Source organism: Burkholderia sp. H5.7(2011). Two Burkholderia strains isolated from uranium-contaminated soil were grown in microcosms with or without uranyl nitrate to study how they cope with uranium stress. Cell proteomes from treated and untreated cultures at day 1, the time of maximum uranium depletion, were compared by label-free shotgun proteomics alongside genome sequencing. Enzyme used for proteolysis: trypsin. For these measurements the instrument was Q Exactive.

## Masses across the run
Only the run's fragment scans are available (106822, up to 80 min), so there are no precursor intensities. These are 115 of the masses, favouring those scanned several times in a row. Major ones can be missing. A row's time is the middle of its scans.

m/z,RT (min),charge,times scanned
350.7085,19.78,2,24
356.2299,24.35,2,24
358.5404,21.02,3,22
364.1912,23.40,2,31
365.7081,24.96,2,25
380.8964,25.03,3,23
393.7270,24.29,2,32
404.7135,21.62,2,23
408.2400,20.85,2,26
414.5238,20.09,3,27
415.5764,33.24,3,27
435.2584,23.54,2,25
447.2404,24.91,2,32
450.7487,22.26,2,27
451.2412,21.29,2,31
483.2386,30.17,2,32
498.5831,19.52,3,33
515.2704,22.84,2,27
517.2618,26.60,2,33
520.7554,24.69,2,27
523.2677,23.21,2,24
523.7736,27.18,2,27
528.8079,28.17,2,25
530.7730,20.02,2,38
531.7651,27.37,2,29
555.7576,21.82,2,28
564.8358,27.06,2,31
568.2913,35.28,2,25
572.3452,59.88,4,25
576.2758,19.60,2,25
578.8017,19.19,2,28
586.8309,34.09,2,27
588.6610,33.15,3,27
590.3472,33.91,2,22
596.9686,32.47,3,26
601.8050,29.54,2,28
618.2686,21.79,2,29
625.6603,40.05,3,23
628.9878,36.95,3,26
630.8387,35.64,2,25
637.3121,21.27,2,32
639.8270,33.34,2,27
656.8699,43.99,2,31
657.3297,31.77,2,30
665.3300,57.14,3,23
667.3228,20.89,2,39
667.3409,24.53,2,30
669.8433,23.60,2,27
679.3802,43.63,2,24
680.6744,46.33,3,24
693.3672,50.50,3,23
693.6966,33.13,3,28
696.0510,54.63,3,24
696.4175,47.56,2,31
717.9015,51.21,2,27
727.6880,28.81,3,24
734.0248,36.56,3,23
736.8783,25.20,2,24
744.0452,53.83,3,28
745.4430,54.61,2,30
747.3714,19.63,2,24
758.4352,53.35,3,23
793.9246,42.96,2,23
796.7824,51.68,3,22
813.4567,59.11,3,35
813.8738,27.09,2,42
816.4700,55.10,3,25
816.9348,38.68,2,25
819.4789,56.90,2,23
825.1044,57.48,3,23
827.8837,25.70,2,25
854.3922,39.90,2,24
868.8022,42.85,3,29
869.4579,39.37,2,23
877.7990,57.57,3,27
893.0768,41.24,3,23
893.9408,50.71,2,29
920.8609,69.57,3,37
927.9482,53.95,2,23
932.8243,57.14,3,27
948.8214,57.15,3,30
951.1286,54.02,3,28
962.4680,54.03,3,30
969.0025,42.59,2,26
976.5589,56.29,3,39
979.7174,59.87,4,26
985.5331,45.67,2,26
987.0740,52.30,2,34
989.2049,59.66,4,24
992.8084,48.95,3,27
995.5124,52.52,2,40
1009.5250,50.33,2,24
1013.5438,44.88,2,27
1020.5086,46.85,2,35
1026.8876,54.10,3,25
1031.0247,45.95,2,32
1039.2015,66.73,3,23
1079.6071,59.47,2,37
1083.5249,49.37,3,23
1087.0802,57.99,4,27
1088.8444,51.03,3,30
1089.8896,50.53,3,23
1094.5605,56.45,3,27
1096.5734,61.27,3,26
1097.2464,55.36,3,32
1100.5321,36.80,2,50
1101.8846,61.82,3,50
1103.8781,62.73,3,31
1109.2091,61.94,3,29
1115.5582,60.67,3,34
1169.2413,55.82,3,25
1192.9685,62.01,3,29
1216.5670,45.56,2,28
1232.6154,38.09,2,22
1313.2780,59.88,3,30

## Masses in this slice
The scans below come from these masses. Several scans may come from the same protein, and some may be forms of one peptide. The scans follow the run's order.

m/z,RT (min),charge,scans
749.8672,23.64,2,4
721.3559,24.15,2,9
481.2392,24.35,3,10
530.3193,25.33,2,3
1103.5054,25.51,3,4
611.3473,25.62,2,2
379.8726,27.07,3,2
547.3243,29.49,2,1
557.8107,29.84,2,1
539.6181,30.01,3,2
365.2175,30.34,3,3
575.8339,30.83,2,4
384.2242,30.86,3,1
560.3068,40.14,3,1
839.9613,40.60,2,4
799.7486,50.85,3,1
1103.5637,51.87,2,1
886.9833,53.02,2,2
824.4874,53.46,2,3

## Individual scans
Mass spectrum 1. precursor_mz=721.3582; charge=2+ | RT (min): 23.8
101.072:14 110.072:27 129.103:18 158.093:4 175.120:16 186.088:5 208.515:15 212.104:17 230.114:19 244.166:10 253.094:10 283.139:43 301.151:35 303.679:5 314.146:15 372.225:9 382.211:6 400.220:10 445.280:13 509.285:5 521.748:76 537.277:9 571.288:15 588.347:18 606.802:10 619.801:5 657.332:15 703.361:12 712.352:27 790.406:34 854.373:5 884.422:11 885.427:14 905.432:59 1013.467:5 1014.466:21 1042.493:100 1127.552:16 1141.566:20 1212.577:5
Peaks accounted for: 175.120 -> y1 +R | 588.347 -> y5 | 790.406 -> y7 +SD | 905.432 -> y8 +D | 1042.493 -> y9 +H | 521.748 -> y9++ | 1141.566 -> y10 +V | 571.288 -> y10++ | 606.802 -> y11++ +A | 657.332 -> y12++ +T | 230.114 -> b3 +GAT | 301.151 -> b4 +A | 400.220 -> b5 +V | 537.277 -> b6 +H | 854.373 -> b9 +DSD | 158.093 -> y1-NH3 | 212.104 -> b3-H2O | 283.139 -> b4-H2O | 382.211 -> b5-H2O | 101.072 -> a2 | 372.225 -> a5 | 509.285 -> a6 | 712.352 -> prec-H2O++ | 253.094 -> int HD | 110.072 -> immonium H
Top candidate: GATAVHDSDLNSVR [99%]
From: Large ribosomal subunit protein bL35 (rpmI, A0A081VDL0, Burkholderia cepacia)

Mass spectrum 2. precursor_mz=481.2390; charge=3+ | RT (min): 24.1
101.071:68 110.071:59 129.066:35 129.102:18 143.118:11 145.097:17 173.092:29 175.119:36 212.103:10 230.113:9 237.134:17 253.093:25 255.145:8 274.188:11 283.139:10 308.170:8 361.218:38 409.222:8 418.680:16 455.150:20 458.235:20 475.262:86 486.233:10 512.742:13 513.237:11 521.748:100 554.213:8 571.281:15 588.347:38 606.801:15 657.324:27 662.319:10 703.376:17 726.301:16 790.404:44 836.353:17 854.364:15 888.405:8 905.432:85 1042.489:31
The same neutral mass as scan 1, at another charge and at about the same time. Shared peaks include scan 1's y5, y7, y8, y9, y9++, y10++, y11++ and y12++.
Peaks accounted for: 175.119 -> y1 +R | 274.188 -> y2 +V | 361.218 -> y3 +S | 475.262 -> y4 +N | 588.347 -> y5 +L | 703.376 -> y6 +D | 790.404 -> y7 +S | 905.432 -> y8 +D | 1042.489 -> y9 +H | 521.748 -> y9++ | 571.281 -> y10++ +V | 606.801 -> y11++ +A | 657.324 -> y12++ +T | 129.066 -> b2 +GA | 230.113 -> b3 +T | 854.364 -> b9 | 458.235 -> y4-NH3 | 888.405 -> y8-NH3 | 512.742 -> y9-H2O++ | 513.237 -> y9-NH3++ | 212.103 -> b3-H2O | 283.139 -> b4-H2O | 836.353 -> b9-H2O | 418.680 -> b9-H2O++ | 101.071 -> a2 | 145.097 -> int AT-CO | 173.092 -> int AT | 237.134 -> int VH | 253.093 -> int HD | 308.170 -> int AVH | 409.222 -> int TAVH | 455.150 -> int HDSD | 110.071 -> immonium H
Top candidate: GATAVHDSDLNSVR [99%]
From: Large ribosomal subunit protein bL35 (rpmI, A0A081VDL0, Burkholderia cepacia)

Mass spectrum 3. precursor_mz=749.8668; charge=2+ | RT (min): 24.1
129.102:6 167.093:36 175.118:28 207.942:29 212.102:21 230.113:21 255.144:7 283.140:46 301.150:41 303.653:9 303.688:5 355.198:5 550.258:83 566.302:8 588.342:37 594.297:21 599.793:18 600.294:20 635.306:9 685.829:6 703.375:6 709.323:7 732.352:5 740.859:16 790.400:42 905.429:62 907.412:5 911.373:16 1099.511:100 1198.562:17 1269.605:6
Against scan 1, this peptide measures about 57.02 Da heavier. Recurring here: that scan's b3, b4, y1, y5, y7 and y8. Moved by the same mass, divided by the ion's charge: that scan's b6 to 594.297, b9 to 911.373, y9 to 1099.511, y9++ to 550.258, y10 to 1198.562.
Peaks accounted for: 175.118 -> y1 +R | 588.342 -> y5 | 703.375 -> y6 +D | 790.400 -> y7 +S | 905.429 -> y8 +D | 1099.511 -> y9 +H[Carbamidomethyl] | 550.258 -> y9++ | 1198.562 -> y10 +V | 599.793 -> y10++ | 1269.605 -> y11 +A | 635.306 -> y11++ | 685.829 -> y12++ +T | 230.113 -> b3 +GAT | 301.150 -> b4 +A | 594.297 -> b6 +VH[Carbamidomethyl] | 709.323 -> b7 +D | 911.373 -> b9 +SD | 212.102 -> b3-H2O | 283.140 -> b4-H2O | 566.302 -> a6 | 740.859 -> prec-H2O++ | 600.294 -> y10++ isotope
Top candidate: GATAVH[Carbamidomethyl]DSDLNSVR [90%]
From: Large ribosomal subunit protein bL35 (rpmI, A0A081VDL0, Burkholderia cepacia)

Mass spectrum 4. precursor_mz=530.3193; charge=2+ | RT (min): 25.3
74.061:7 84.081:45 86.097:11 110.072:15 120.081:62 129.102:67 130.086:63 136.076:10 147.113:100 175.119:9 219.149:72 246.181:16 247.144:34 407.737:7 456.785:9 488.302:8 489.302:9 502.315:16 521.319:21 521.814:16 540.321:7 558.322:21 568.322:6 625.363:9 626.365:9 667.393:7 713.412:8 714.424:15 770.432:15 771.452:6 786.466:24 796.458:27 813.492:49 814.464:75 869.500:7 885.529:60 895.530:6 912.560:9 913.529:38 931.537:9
Peaks accounted for: 147.113 -> y1 +K | 246.181 -> y2 +V | 558.322 -> y6 | 714.424 -> y7 +R | 813.492 -> y8 +V | 912.560 -> y9 +V | 456.785 -> y9++ | 247.144 -> b2 +FV | 502.315 -> b4 +VR | 713.412 -> b7 +PGG | 814.464 -> b8 +T | 407.737 -> b8++ | 913.529 -> b9 +V | 129.102 -> y1-H2O | 130.086 -> y1-NH3 | 540.321 -> y6-H2O | 796.458 -> b8-H2O | 219.149 -> a2 | 786.466 -> a8 | 885.529 -> a9 | 521.319 -> prec-H2O++ | 521.814 -> prec-NH3++ | 74.061 -> immonium T | 84.081 -> immonium K-NH3 | 120.081 -> immonium F
Top candidate: FVVRPGGTVK [99%]
From: Large ribosomal subunit protein bL35 (rpmI, A0A081VDL0, Burkholderia cepacia)

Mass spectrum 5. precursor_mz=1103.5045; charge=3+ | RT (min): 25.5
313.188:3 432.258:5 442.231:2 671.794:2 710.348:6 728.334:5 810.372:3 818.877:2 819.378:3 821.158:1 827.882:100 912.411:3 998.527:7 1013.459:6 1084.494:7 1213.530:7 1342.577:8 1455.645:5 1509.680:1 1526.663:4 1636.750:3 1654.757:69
Peaks accounted for: 810.372 -> b7 | 1654.757 -> b14 | 827.882 -> b14++ | 1636.750 -> b14-H2O | 818.877 -> b14-H2O++ | 819.378 -> b14-NH3++ | 1342.577 -> b23-H2O++
Top candidate: HEAGMRQLFERPSDM[Oxidation]VFPETDDPIDFGR [50%] / HEAGM[Oxidation]RQLFERPSDMVFPETDDPIDFGR [5%]
Localization is not certain.
From: Serine/threonine protein kinase (C5615_16380, A0A2S8IRK3, Burkholderia cepacia), if the peptide is right

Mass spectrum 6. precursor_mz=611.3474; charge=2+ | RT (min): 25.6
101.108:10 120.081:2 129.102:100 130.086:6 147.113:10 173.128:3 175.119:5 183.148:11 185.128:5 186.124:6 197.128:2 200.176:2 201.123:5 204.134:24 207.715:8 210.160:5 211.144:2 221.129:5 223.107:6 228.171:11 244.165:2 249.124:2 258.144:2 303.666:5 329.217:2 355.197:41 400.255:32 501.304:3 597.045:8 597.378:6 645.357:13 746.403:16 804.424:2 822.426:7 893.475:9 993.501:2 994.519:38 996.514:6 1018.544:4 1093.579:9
Peaks accounted for: 147.113 -> y1 +K | 204.134 -> y2 +G | 400.255 -> y4 +PV | 501.304 -> y5 +T | 645.357 -> y7 +GS | 746.403 -> y8 +T | 893.475 -> y9 +F | 994.519 -> y10 +T | 1093.579 -> y11 +V | 228.171 -> b2 +KV | 329.217 -> b3 +T | 822.426 -> b8 | 1018.544 -> b10 +PV | 129.102 -> y1-H2O | 130.086 -> y1-NH3 | 186.124 -> y2-H2O | 210.160 -> b2-H2O | 211.144 -> b2-NH3 | 804.424 -> b8-H2O | 101.108 -> a1 | 200.176 -> a2 | 173.128 -> int VT-CO | 197.128 -> int PV | 201.123 -> int VT | 221.129 -> int TF-CO | 249.124 -> int TF | 355.197 -> int TPVG | 120.081 -> immonium F
Top candidate: KVTFTGSTPVGK [99%]
From: NAD-dependent succinate-semialdehyde dehydrogenase (CO711_28865, A0AAQ0JFL8, Burkholderia cepacia)

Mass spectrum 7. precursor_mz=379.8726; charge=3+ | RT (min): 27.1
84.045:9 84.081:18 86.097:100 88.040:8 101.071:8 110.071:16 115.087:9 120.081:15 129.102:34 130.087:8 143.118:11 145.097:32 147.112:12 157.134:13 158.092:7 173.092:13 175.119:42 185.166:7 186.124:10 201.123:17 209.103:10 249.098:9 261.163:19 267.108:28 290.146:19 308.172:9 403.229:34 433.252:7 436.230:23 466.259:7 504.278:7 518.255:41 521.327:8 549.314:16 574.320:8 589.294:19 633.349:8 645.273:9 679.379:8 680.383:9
Peaks accounted for: 175.119 -> y1 +R | 290.146 -> y2 +D | 403.229 -> y3 +L | 518.255 -> y4 +D | 589.294 -> y5 +A | 308.172 -> b3 +VAH | 436.230 -> b5 +AG | 549.314 -> b6 +I | 158.092 -> y1-NH3 | 143.118 -> a2 | 209.103 -> int AH | 86.097 -> immonium L/I | 88.040 -> immonium D | 110.071 -> immonium H
Top candidate: VAHAGIADLDR [99%]
From: NAD-dependent succinate-semialdehyde dehydrogenase (CO711_28865, A0AAQ0JFL8, Burkholderia cepacia)

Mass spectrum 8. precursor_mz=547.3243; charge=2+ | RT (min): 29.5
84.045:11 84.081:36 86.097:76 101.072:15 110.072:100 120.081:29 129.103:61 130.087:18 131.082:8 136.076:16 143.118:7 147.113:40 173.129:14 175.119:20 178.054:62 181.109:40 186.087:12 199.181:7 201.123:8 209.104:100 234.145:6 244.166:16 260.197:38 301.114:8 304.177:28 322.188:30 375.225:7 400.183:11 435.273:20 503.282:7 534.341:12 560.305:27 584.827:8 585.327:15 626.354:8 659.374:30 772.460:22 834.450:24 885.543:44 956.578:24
Peaks accounted for: 147.113 -> y1 +K | 260.197 -> y2 +L | 375.225 -> y3 +D | 503.282 -> y5 +GA | 560.305 -> y6 +G | 659.374 -> y7 +V | 772.460 -> y8 +I | 885.543 -> y9 +L | 956.578 -> y10 +A | 209.104 -> b2 +HA | 322.188 -> b3 +L | 435.273 -> b4 +I | 534.341 -> b5 +V | 834.450 -> b9 | 129.103 -> y1-H2O | 130.087 -> y1-NH3 | 304.177 -> b3-H2O | 181.109 -> a2 | 186.087 -> int GGA | 301.114 -> int GGAD | 84.081 -> immonium K-NH3 | 86.097 -> immonium L/I | 110.072 -> immonium H
Top candidate: HALIVGGADLK [99%]
From: Uncharacterized protein (WJ35_21710, A0A1B4LPC4, Burkholderia ubonensis)

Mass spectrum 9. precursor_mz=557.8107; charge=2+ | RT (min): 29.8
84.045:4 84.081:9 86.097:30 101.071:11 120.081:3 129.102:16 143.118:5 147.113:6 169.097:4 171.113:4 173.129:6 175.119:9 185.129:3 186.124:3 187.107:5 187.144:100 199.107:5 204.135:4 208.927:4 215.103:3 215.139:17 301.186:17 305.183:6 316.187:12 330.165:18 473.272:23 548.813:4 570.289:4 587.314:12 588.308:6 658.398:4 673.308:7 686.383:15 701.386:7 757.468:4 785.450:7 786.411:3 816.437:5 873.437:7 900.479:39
Peaks accounted for: 147.113 -> y1 +K | 204.135 -> y2 +G | 305.183 -> y3 +T | 473.272 -> y5 +PA | 587.314 -> y6 +N | 686.383 -> y7 +V | 785.450 -> y8 +V | 900.479 -> y9 +D | 215.139 -> b2 +TI | 330.165 -> b3 +D | 129.102 -> y1-H2O | 186.124 -> y2-H2O | 187.107 -> y2-NH3 | 570.289 -> y6-NH3 | 187.144 -> a2 | 169.097 -> int PA | 215.103 -> int DV | 84.081 -> immonium K-NH3 | 86.097 -> immonium L/I
Top candidate: TIDVVNPATGK [99%]
From: NAD-dependent succinate-semialdehyde dehydrogenase (CO711_28865, A0AAQ0JFL8, Burkholderia cepacia)

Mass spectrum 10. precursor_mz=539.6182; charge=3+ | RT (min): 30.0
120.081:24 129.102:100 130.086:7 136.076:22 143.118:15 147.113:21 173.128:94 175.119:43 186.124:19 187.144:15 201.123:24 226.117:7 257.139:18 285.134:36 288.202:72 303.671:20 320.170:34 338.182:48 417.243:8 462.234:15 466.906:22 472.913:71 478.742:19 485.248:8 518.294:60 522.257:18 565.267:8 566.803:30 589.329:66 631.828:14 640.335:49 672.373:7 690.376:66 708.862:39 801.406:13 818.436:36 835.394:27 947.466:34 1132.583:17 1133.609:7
Peaks accounted for: 175.119 -> y1 +R | 288.202 -> y2 +I | 417.243 -> y3 +E | 518.294 -> y4 +T | 947.466 -> y8 | 1132.583 -> y10 +GK | 566.803 -> y10++ | 640.335 -> y11++ +F | 708.862 -> y12++ +H | 472.913 -> y12+++ | 201.123 -> b2 +SL | 338.182 -> b3 +H | 485.248 -> b4 +F | 631.828 -> y11-NH3++ | 320.170 -> b3-H2O | 173.128 -> a2 | 186.124 -> int GK | 257.139 -> int HF-CO | 285.134 -> int HF | 120.081 -> immonium F
Top candidate: SLHFGKAQTETEIR [50%] / SLHFGKAQTETELR [50%]
The sequence fits with Ile and with Leu.
From: Rod shape-determining protein RodA (WT26_16285, A0A1B4PX28, Burkholderia cepacia)

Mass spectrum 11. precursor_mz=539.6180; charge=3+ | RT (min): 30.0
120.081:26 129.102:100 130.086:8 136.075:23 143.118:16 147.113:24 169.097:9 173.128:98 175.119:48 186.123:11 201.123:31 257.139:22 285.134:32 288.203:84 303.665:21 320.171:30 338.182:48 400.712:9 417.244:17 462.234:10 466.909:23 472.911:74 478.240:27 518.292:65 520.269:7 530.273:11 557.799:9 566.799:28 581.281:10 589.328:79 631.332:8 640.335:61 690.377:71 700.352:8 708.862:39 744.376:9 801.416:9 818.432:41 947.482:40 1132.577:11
Peaks accounted for: 175.119 -> y1 +R | 288.203 -> y2 +I | 417.244 -> y3 +E | 518.292 -> y4 +T | 947.482 -> y8 | 566.799 -> y10++ +GK | 640.335 -> y11++ +F | 708.862 -> y12++ +H | 472.911 -> y12+++ | 201.123 -> b2 +SL | 338.182 -> b3 +H | 557.799 -> y10-H2O++ | 631.332 -> y11-H2O++ | 700.352 -> y12-NH3++ | 320.171 -> b3-H2O | 173.128 -> a2 | 186.123 -> int GK | 257.139 -> int HF-CO | 285.134 -> int HF | 120.081 -> immonium F
Top candidate: SLHFGKAQTETEIR [50%] / SLHFGKAQTETELR [50%]
The sequence fits with Ile and with Leu.
From: Rod shape-determining protein RodA (WT26_16285, A0A1B4PX28, Burkholderia cepacia)

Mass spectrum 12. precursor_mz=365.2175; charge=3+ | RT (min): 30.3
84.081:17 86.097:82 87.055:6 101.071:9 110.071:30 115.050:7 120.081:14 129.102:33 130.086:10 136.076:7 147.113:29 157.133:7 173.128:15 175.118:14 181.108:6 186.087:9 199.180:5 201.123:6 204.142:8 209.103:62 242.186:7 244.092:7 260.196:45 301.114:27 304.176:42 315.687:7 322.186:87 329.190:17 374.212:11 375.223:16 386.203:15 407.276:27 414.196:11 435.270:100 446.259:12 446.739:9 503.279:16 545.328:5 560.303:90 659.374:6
The same neutral mass as scan 8, at another charge. Shared peaks include scan 8's b3, b4, y1, y2, y3, y5, y6 and y7.
Peaks accounted for: 147.113 -> y1 +K | 260.196 -> y2 +L | 375.223 -> y3 +D | 446.259 -> y4 +A | 503.279 -> y5 +G | 560.303 -> y6 +G | 659.374 -> y7 +V | 209.103 -> b2 +HA | 322.186 -> b3 +L | 435.270 -> b4 +I | 129.102 -> y1-H2O | 130.086 -> y1-NH3 | 242.186 -> y2-H2O | 304.176 -> b3-H2O | 315.687 -> b7-H2O++ | 181.108 -> a2 | 407.276 -> a4 | 87.055 -> int GG-CO | 115.050 -> int GG | 186.087 -> int GGA | 244.092 -> int GAD | 301.114 -> int GGAD | 84.081 -> immonium K-NH3 | 86.097 -> immonium L/I | 110.071 -> immonium H
Top candidate: HALIVGGADLK [99%]
From: Uncharacterized protein (WJ35_21710, A0A1B4LPC4, Burkholderia ubonensis)

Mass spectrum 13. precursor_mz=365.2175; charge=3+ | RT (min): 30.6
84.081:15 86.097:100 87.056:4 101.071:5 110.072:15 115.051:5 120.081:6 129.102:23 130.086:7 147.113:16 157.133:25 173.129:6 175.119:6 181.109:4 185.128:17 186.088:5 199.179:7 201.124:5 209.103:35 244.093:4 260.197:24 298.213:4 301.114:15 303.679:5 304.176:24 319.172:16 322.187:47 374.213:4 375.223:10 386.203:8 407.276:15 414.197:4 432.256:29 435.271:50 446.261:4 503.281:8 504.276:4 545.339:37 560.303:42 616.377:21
Same precursor as scan 12 and at about the same time. Shared peaks include scan 12's b3, b4, y1, y2, y3, y4, y5 and y6.
Peaks accounted for: 147.113 -> y1 +K | 260.197 -> y2 +L | 375.223 -> y3 +D | 446.261 -> y4 +A | 503.281 -> y5 +G | 560.303 -> y6 +G | 209.103 -> b2 +HA | 322.187 -> b3 +L | 435.271 -> b4 +I | 129.102 -> y1-H2O | 130.086 -> y1-NH3 | 304.176 -> b3-H2O | 181.109 -> a2 | 407.276 -> a4 | 87.056 -> int GG-CO | 115.051 -> int GG | 157.133 -> int AL-CO | 185.128 -> int AL | 186.088 -> int GGA | 244.093 -> int GAD | 298.213 -> int ALI | 301.114 -> int GGAD | 84.081 -> immonium K-NH3 | 86.097 -> immonium L/I | 110.072 -> immonium H
Top candidate: HALIVGGADLK [99%]
From: Uncharacterized protein (WJ35_21710, A0A1B4LPC4, Burkholderia ubonensis)

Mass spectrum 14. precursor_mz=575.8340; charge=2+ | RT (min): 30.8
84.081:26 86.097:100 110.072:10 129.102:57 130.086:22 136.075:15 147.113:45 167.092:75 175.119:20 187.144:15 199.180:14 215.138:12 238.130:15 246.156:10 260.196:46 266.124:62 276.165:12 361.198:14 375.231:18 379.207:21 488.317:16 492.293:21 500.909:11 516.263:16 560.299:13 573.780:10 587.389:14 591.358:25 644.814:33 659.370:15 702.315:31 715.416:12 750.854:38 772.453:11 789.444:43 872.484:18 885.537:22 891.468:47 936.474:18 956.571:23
Against scan 8, this peptide measures about 57.02 Da heavier. Shared peaks include that scan's y1, y2, y6, y7, y8, y9 and y10. Shifted by that mass: that scan's b2 to 266.124, b3 to 379.207, b4 to 492.293, b5 to 591.358, b9 to 891.468.
Peaks accounted for: 147.113 -> y1 +K | 260.196 -> y2 +L | 560.299 -> y6 | 659.370 -> y7 +V | 772.453 -> y8 +I | 885.537 -> y9 +L | 956.571 -> y10 +A | 266.124 -> b2 +H[Carbamidomethyl]A | 379.207 -> b3 +L | 492.293 -> b4 +I | 591.358 -> b5 +V | 891.468 -> b9 | 129.102 -> y1-H2O | 130.086 -> y1-NH3 | 361.198 -> b3-H2O | 167.092 -> a1 | 238.130 -> a2 | 84.081 -> immonium K-NH3 | 86.097 -> immonium L/I | 110.072 -> immonium H
Top candidate: H[Carbamidomethyl]ALIVGGADLK [80%] / [Carbamidomethyl]-HALIVGGADLK [10%]
Localization is not certain.
From: Uncharacterized protein (WJ35_21710, A0A1B4LPC4, Burkholderia ubonensis)

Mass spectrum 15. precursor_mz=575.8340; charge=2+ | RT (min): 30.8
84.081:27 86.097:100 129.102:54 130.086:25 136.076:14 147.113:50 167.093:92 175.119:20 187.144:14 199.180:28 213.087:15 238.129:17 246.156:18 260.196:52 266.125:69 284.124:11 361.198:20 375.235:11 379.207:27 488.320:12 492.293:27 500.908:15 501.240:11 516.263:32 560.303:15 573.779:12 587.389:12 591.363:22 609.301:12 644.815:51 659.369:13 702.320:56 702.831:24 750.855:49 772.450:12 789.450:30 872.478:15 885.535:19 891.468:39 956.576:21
Relative to scan 8, the neutral mass is about 57.02 Da heavier. The peaks in common include scan 8's y1, y2, y6, y7, y8, y9 and y10. Shifted by that mass: that scan's b2 to 266.125, b3 to 379.207, b4 to 492.293, b5 to 591.363, b9 to 891.468.
Peaks accounted for: 147.113 -> y1 +K | 260.196 -> y2 +L | 560.303 -> y6 | 659.369 -> y7 +V | 772.450 -> y8 +I | 885.535 -> y9 +L | 956.576 -> y10 +A | 266.125 -> b2 +H[Carbamidomethyl]A | 379.207 -> b3 +L | 492.293 -> b4 +I | 591.363 -> b5 +V | 891.468 -> b9 | 129.102 -> y1-H2O | 130.086 -> y1-NH3 | 361.198 -> b3-H2O | 167.093 -> a1 | 238.129 -> a2 | 84.081 -> immonium K-NH3 | 86.097 -> immonium L/I
Top candidate: H[Carbamidomethyl]ALIVGGADLK [80%] / [Carbamidomethyl]-HALIVGGADLK [10%]
Localization is not certain.
From: Uncharacterized protein (WJ35_21710, A0A1B4LPC4, Burkholderia ubonensis)

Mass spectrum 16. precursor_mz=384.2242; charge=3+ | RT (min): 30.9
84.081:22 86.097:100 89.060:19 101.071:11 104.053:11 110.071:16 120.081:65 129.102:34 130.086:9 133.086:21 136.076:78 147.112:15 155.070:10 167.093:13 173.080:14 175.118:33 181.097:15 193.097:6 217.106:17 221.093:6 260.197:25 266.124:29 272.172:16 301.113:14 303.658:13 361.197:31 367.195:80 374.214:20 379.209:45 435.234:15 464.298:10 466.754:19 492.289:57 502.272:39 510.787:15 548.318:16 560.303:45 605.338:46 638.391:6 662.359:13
Compared with scan 8, the neutral mass is about 57.02 Da heavier. Shared peaks include scan 8's y1, y2 and y6. Shifted by that mass: that scan's b2 to 266.124, b3 to 379.209, b4 to 492.289.
Peaks accounted for: 147.112 -> y1 +K | 260.197 -> y2 +L | 560.303 -> y6 | 266.124 -> b2 +H[Carbamidomethyl]A | 379.209 -> b3 +L | 492.289 -> b4 +I | 129.102 -> y1-H2O | 130.086 -> y1-NH3 | 361.197 -> b3-H2O | 167.093 -> a1 | 464.298 -> a4 | 301.113 -> int GGAD | 84.081 -> immonium K-NH3 | 86.097 -> immonium L/I | 110.071 -> immonium H
Top candidate: H[Carbamidomethyl]ALIVGGADLK [50%] / [Carbamidomethyl]-HALIVGGADLK [20%]
Localization is not certain.
From: Uncharacterized protein (WJ35_21710, A0A1B4LPC4, Burkholderia ubonensis), if the peptide is right

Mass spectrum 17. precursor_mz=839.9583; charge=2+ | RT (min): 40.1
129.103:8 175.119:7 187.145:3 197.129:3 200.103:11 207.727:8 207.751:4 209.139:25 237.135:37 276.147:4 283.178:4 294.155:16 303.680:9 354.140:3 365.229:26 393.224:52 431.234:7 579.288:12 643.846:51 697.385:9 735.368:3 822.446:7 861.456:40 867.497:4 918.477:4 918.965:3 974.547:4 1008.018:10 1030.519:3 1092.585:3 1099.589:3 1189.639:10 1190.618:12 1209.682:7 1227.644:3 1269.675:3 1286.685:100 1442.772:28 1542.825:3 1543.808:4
Peaks accounted for: 175.119 -> y1 +R | 822.446 -> y8 | 1092.585 -> y11 +AQA | 1189.639 -> y12 +P | 1286.685 -> y13 +P | 643.846 -> y13++ | 1442.772 -> y15 +GV | 237.135 -> b2 +HV | 294.155 -> b3 +G | 393.224 -> b4 +V | 276.147 -> b3-H2O | 209.139 -> a2 | 365.229 -> a4 | 197.129 -> int VP | 200.103 -> int AQ
Top candidate: HVGVPPAQAAASLASFR [90%]
From: UDP-N-acetylmuramate--L-alanyl-gamma-D-glutamyl-meso-2,6-diaminoheptandioate ligase (mpl, A0A1B4LD86, Burkholderia ubonensis)

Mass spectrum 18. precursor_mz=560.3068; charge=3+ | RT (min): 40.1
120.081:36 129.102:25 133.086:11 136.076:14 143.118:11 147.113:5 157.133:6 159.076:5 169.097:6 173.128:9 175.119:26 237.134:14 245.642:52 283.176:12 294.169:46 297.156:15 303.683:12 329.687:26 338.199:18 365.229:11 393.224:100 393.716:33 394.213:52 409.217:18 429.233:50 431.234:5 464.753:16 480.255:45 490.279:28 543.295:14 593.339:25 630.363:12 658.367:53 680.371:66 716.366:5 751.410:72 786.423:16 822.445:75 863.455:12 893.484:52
Same neutral mass as scan 17, in a different charge state and at about the same time. Shared peaks include that scan's b2, b4, y1 and y8.
Peaks accounted for: 175.119 -> y1 +R | 409.217 -> y3 +SF | 480.255 -> y4 +A | 593.339 -> y5 +L | 680.371 -> y6 +S | 751.410 -> y7 +A | 822.445 -> y8 +A | 893.484 -> y9 +A | 237.134 -> b2 +HV | 393.224 -> b4 +GV | 490.279 -> b5 +P | 245.642 -> b5++ | 294.169 -> b6++ +P | 658.367 -> b7 +A | 329.687 -> b7++ | 786.423 -> b8 +Q | 393.716 -> b8++ | 429.233 -> b9++ +A | 464.753 -> b10++ +A | 365.229 -> a4 | 159.076 -> int AS | 169.097 -> int PA | 297.156 -> int PAQ | 120.081 -> immonium F
Top candidate: HVGVPPAQAAASLASFR [99%]
From: UDP-N-acetylmuramate--L-alanyl-gamma-D-glutamyl-meso-2,6-diaminoheptandioate ligase (mpl, A0A1B4LD86, Burkholderia ubonensis)

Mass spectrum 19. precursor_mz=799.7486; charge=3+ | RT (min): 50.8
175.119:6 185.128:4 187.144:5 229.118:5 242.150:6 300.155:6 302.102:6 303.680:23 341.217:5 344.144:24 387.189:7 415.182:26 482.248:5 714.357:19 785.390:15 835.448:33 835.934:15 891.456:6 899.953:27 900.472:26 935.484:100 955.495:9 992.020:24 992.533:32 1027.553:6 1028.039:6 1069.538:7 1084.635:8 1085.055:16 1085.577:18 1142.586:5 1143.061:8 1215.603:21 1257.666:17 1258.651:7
Peaks accounted for: 175.119 -> y1 +R | 714.357 -> y6 | 785.390 -> y7 +A | 955.495 -> y9 +GL | 1215.603 -> y11 +P[Oxidation]F | 835.448 -> y15++ | 899.953 -> y16++ +E | 935.484 -> y17++ +A | 992.020 -> y18++ +I | 1027.553 -> y19++ +A | 1085.055 -> y20++ +D | 1142.586 -> y21++ +D | 229.118 -> b2 +LD | 344.144 -> b3 +D | 415.182 -> b4 +A | 1069.538 -> b10 | 891.456 -> y16-NH3++ | 387.189 -> a4 | 185.128 -> int AI | 242.150 -> int GLA | 300.155 -> int DAI
Top candidate: LDDAIAEANRLP[Oxidation]FGLAGYAFTR [70%]
From: a variant or close relative of NAD-dependent succinate-semialdehyde dehydrogenase (CO711_28865, A0AAQ0JFL8, Burkholderia cepacia), if the peptide is right

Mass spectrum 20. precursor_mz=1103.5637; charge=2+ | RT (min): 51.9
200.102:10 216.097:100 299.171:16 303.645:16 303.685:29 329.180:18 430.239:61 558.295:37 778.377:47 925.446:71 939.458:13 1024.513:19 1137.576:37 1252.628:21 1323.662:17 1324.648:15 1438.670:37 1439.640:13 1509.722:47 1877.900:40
Peaks accounted for: 430.239 -> y4 | 558.295 -> y6 +GA | 778.377 -> y8 +GY | 925.446 -> y9 +F | 1024.513 -> y10 +V | 1252.628 -> y12 +DL | 1323.662 -> y13 +A | 1509.722 -> y15 +AD | 939.458 -> y19++ | 216.097 -> b2 +SQ | 329.180 -> b3 +L
Top candidate: SQLPASLADADLVFGYGAPTGR [99%]
From: a variant or close relative of UDP-N-acetylmuramate--L-alanyl-gamma-D-glutamyl-meso-2,6-diaminoheptandioate ligase (mpl, A0A1B4LD86, Burkholderia ubonensis)

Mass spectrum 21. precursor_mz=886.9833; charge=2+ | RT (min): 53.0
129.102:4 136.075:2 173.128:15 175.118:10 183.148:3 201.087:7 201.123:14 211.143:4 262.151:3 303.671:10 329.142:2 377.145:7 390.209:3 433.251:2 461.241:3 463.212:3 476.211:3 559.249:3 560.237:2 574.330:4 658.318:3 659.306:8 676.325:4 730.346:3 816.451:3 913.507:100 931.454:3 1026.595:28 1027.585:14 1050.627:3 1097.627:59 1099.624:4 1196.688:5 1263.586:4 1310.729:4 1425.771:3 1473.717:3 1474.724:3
Peaks accounted for: 175.118 -> y1 +R | 262.151 -> y2 +S | 390.209 -> y4 +GA | 461.241 -> y5 +A | 574.330 -> y6 +L | 816.451 -> y8 +LE | 913.507 -> y9 +P | 1026.595 -> y10 +L | 1097.627 -> y11 +A | 1196.688 -> y12 +V | 1310.729 -> y13 +N | 1425.771 -> y14 +D | 201.123 -> b2 +TV | 463.212 -> b4 +FD | 676.325 -> b6 +NV | 559.249 -> b5-H2O | 560.237 -> b5-NH3 | 658.318 -> b6-H2O | 659.306 -> b6-NH3 | 730.346 -> b7-NH3 | 173.128 -> a2 | 183.148 -> int LP-CO | 211.143 -> int LP | 329.142 -> int DNV | 377.145 -> int FDN | 476.211 -> int VFDN
Top candidate: TVFDNVALPLELAGASR [99%]
From: Cell division ATP-binding protein FtsE (DM43_2879, A0AA88Z449, Burkholderia cepacia)

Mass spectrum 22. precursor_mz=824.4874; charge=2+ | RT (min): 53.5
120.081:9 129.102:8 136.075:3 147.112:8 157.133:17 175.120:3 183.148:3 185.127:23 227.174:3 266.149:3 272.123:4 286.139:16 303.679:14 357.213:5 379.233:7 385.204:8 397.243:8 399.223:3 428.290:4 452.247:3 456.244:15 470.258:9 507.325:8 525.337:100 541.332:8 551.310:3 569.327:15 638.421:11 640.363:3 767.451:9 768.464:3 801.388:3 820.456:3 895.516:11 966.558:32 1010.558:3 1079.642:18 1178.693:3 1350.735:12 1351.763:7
Peaks accounted for: 147.112 -> y1 +K | 428.290 -> y4 +PAL | 525.337 -> y5 +P | 638.421 -> y6 +L | 895.516 -> y8 +QE | 966.558 -> y9 +A | 1079.642 -> y10 +I | 185.127 -> b2 +AL | 470.258 -> b5 +IGD | 569.327 -> b6 +V | 129.102 -> y1-H2O | 452.247 -> b5-H2O | 157.133 -> a2 | 541.332 -> a6 | 227.174 -> int LI | 266.149 -> int PPA | 272.123 -> int GDV | 286.139 -> int IGD | 379.233 -> int LPPA | 385.204 -> int IGDV | 399.223 -> int LIGD
Top candidate: ALIGDVIAQELPPALK [99%]
From: Cell division ATP-binding protein FtsE (DM43_2879, A0AA88Z449, Burkholderia cepacia)

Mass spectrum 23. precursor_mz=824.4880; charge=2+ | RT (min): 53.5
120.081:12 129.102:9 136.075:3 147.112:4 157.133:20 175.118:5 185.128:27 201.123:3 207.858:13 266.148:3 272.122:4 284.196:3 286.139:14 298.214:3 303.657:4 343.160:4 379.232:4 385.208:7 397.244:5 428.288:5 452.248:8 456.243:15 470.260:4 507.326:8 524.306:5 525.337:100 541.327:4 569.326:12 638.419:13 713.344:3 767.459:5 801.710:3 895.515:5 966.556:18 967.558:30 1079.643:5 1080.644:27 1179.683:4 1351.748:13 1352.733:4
Same precursor as scan 22 and at about the same time. Recurring here: that scan's b6, y1, y4, y5, y6, y8, y9 and y10.
Peaks accounted for: 147.112 -> y1 +K | 428.288 -> y4 +PAL | 525.337 -> y5 +P | 638.419 -> y6 +L | 767.459 -> y7 +E | 895.515 -> y8 +Q | 966.556 -> y9 +A | 1079.643 -> y10 +I | 185.128 -> b2 +AL | 298.214 -> b3 +I | 470.260 -> b5 +GD | 569.326 -> b6 +V | 129.102 -> y1-H2O | 452.248 -> b5-H2O | 157.133 -> a2 | 266.148 -> int PPA | 272.122 -> int GDV | 284.196 -> int LIG | 286.139 -> int IGD | 379.232 -> int LPPA | 385.208 -> int IGDV
Top candidate: ALIGDVIAQELPPALK [99%]
From: Cell division ATP-binding protein FtsE (DM43_2879, A0AA88Z449, Burkholderia cepacia)

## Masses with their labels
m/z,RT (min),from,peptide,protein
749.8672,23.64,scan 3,GATAVH[Carbamidomethyl]DSDLNSVR,rpmI
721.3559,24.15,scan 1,GATAVHDSDLNSVR,rpmI
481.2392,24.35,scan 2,GATAVHDSDLNSVR,rpmI
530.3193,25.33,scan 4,FVVRPGGTVK,rpmI
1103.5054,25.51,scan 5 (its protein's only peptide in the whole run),HEAGMRQLFERPSDM[Oxidation]VFPETDDPIDFGR (uncertain),"Serine/threonine protein kinase (A0A2S8IRK3), if the peptide is right (rests on one peptide)"
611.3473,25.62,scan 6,KVTFTGSTPVGK,NAD-dependent succinate-semialdehyde dehydrogenase (A0AAQ0JFL8)
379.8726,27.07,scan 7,VAHAGIADLDR,NAD-dependent succinate-semialdehyde dehydrogenase (A0AAQ0JFL8)
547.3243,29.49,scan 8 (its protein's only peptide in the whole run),HALIVGGADLK,Uncharacterized protein (A0A1B4LPC4) (rests on one peptide)
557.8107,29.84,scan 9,TIDVVNPATGK,NAD-dependent succinate-semialdehyde dehydrogenase (A0AAQ0JFL8)
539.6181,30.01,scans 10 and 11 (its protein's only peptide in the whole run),SLHFGKAQTETEIR (I or L uncertain),Rod shape-determining protein RodA (A0A1B4PX28) (rests on one peptide)
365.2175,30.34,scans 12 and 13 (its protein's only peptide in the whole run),HALIVGGADLK,Uncharacterized protein (A0A1B4LPC4) (rests on one peptide)
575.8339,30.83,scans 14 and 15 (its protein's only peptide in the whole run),H[Carbamidomethyl]ALIVGGADLK (site uncertain),Uncharacterized protein (A0A1B4LPC4) (rests on one peptide)
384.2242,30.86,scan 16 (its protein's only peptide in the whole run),H[Carbamidomethyl]ALIVGGADLK (uncertain),"Uncharacterized protein (A0A1B4LPC4), if the peptide is right (rests on one peptide)"
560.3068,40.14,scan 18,HVGVPPAQAAASLASFR,mpl
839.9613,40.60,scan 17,HVGVPPAQAAASLASFR,mpl
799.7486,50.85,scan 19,LDDAIAEANRLP[Oxidation]FGLAGYAFTR (uncertain),"a variant or close relative of NAD-dependent succinate-semialdehyde dehydrogenase (A0AAQ0JFL8), if the peptide is right"
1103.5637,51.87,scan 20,SQLPASLADADLVFGYGAPTGR,a variant or close relative of mpl
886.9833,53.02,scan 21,TVFDNVALPLELAGASR,Cell division ATP-binding protein FtsE (A0AA88Z449)
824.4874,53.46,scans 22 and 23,ALIGDVIAQELPPALK,Cell division ATP-binding protein FtsE (A0AA88Z449)

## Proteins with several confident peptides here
- Scans 1, 2, 3 and 4: 2 peptides of Large ribosomal subunit protein bL35 (rpmI, A0A081VDL0, Burkholderia cepacia). These scans cover residues 14-23 and 46-59 of its 65 residues.
- Scans 6, 7 and 9: 3 peptides of NAD-dependent succinate-semialdehyde dehydrogenase (CO711_28865, A0AAQ0JFL8, Burkholderia cepacia). These scans cover residues 25-35, 40-50 and 226-237 of its 481 residues. Scan 19 may belong here too.
- Scans 17, 18 and 20: 2 peptides of UDP-N-acetylmuramate--L-alanyl-gamma-D-glutamyl-meso-2,6-diaminoheptandioate ligase (mpl, A0A1B4LD86, Burkholderia ubonensis) or of its close relatives.
- Scans 21, 22 and 23: 2 peptides of Cell division ATP-binding protein FtsE (DM43_2879, A0AA88Z449, Burkholderia cepacia). These scans cover residues 98-114 and 239-254 of its 344 residues.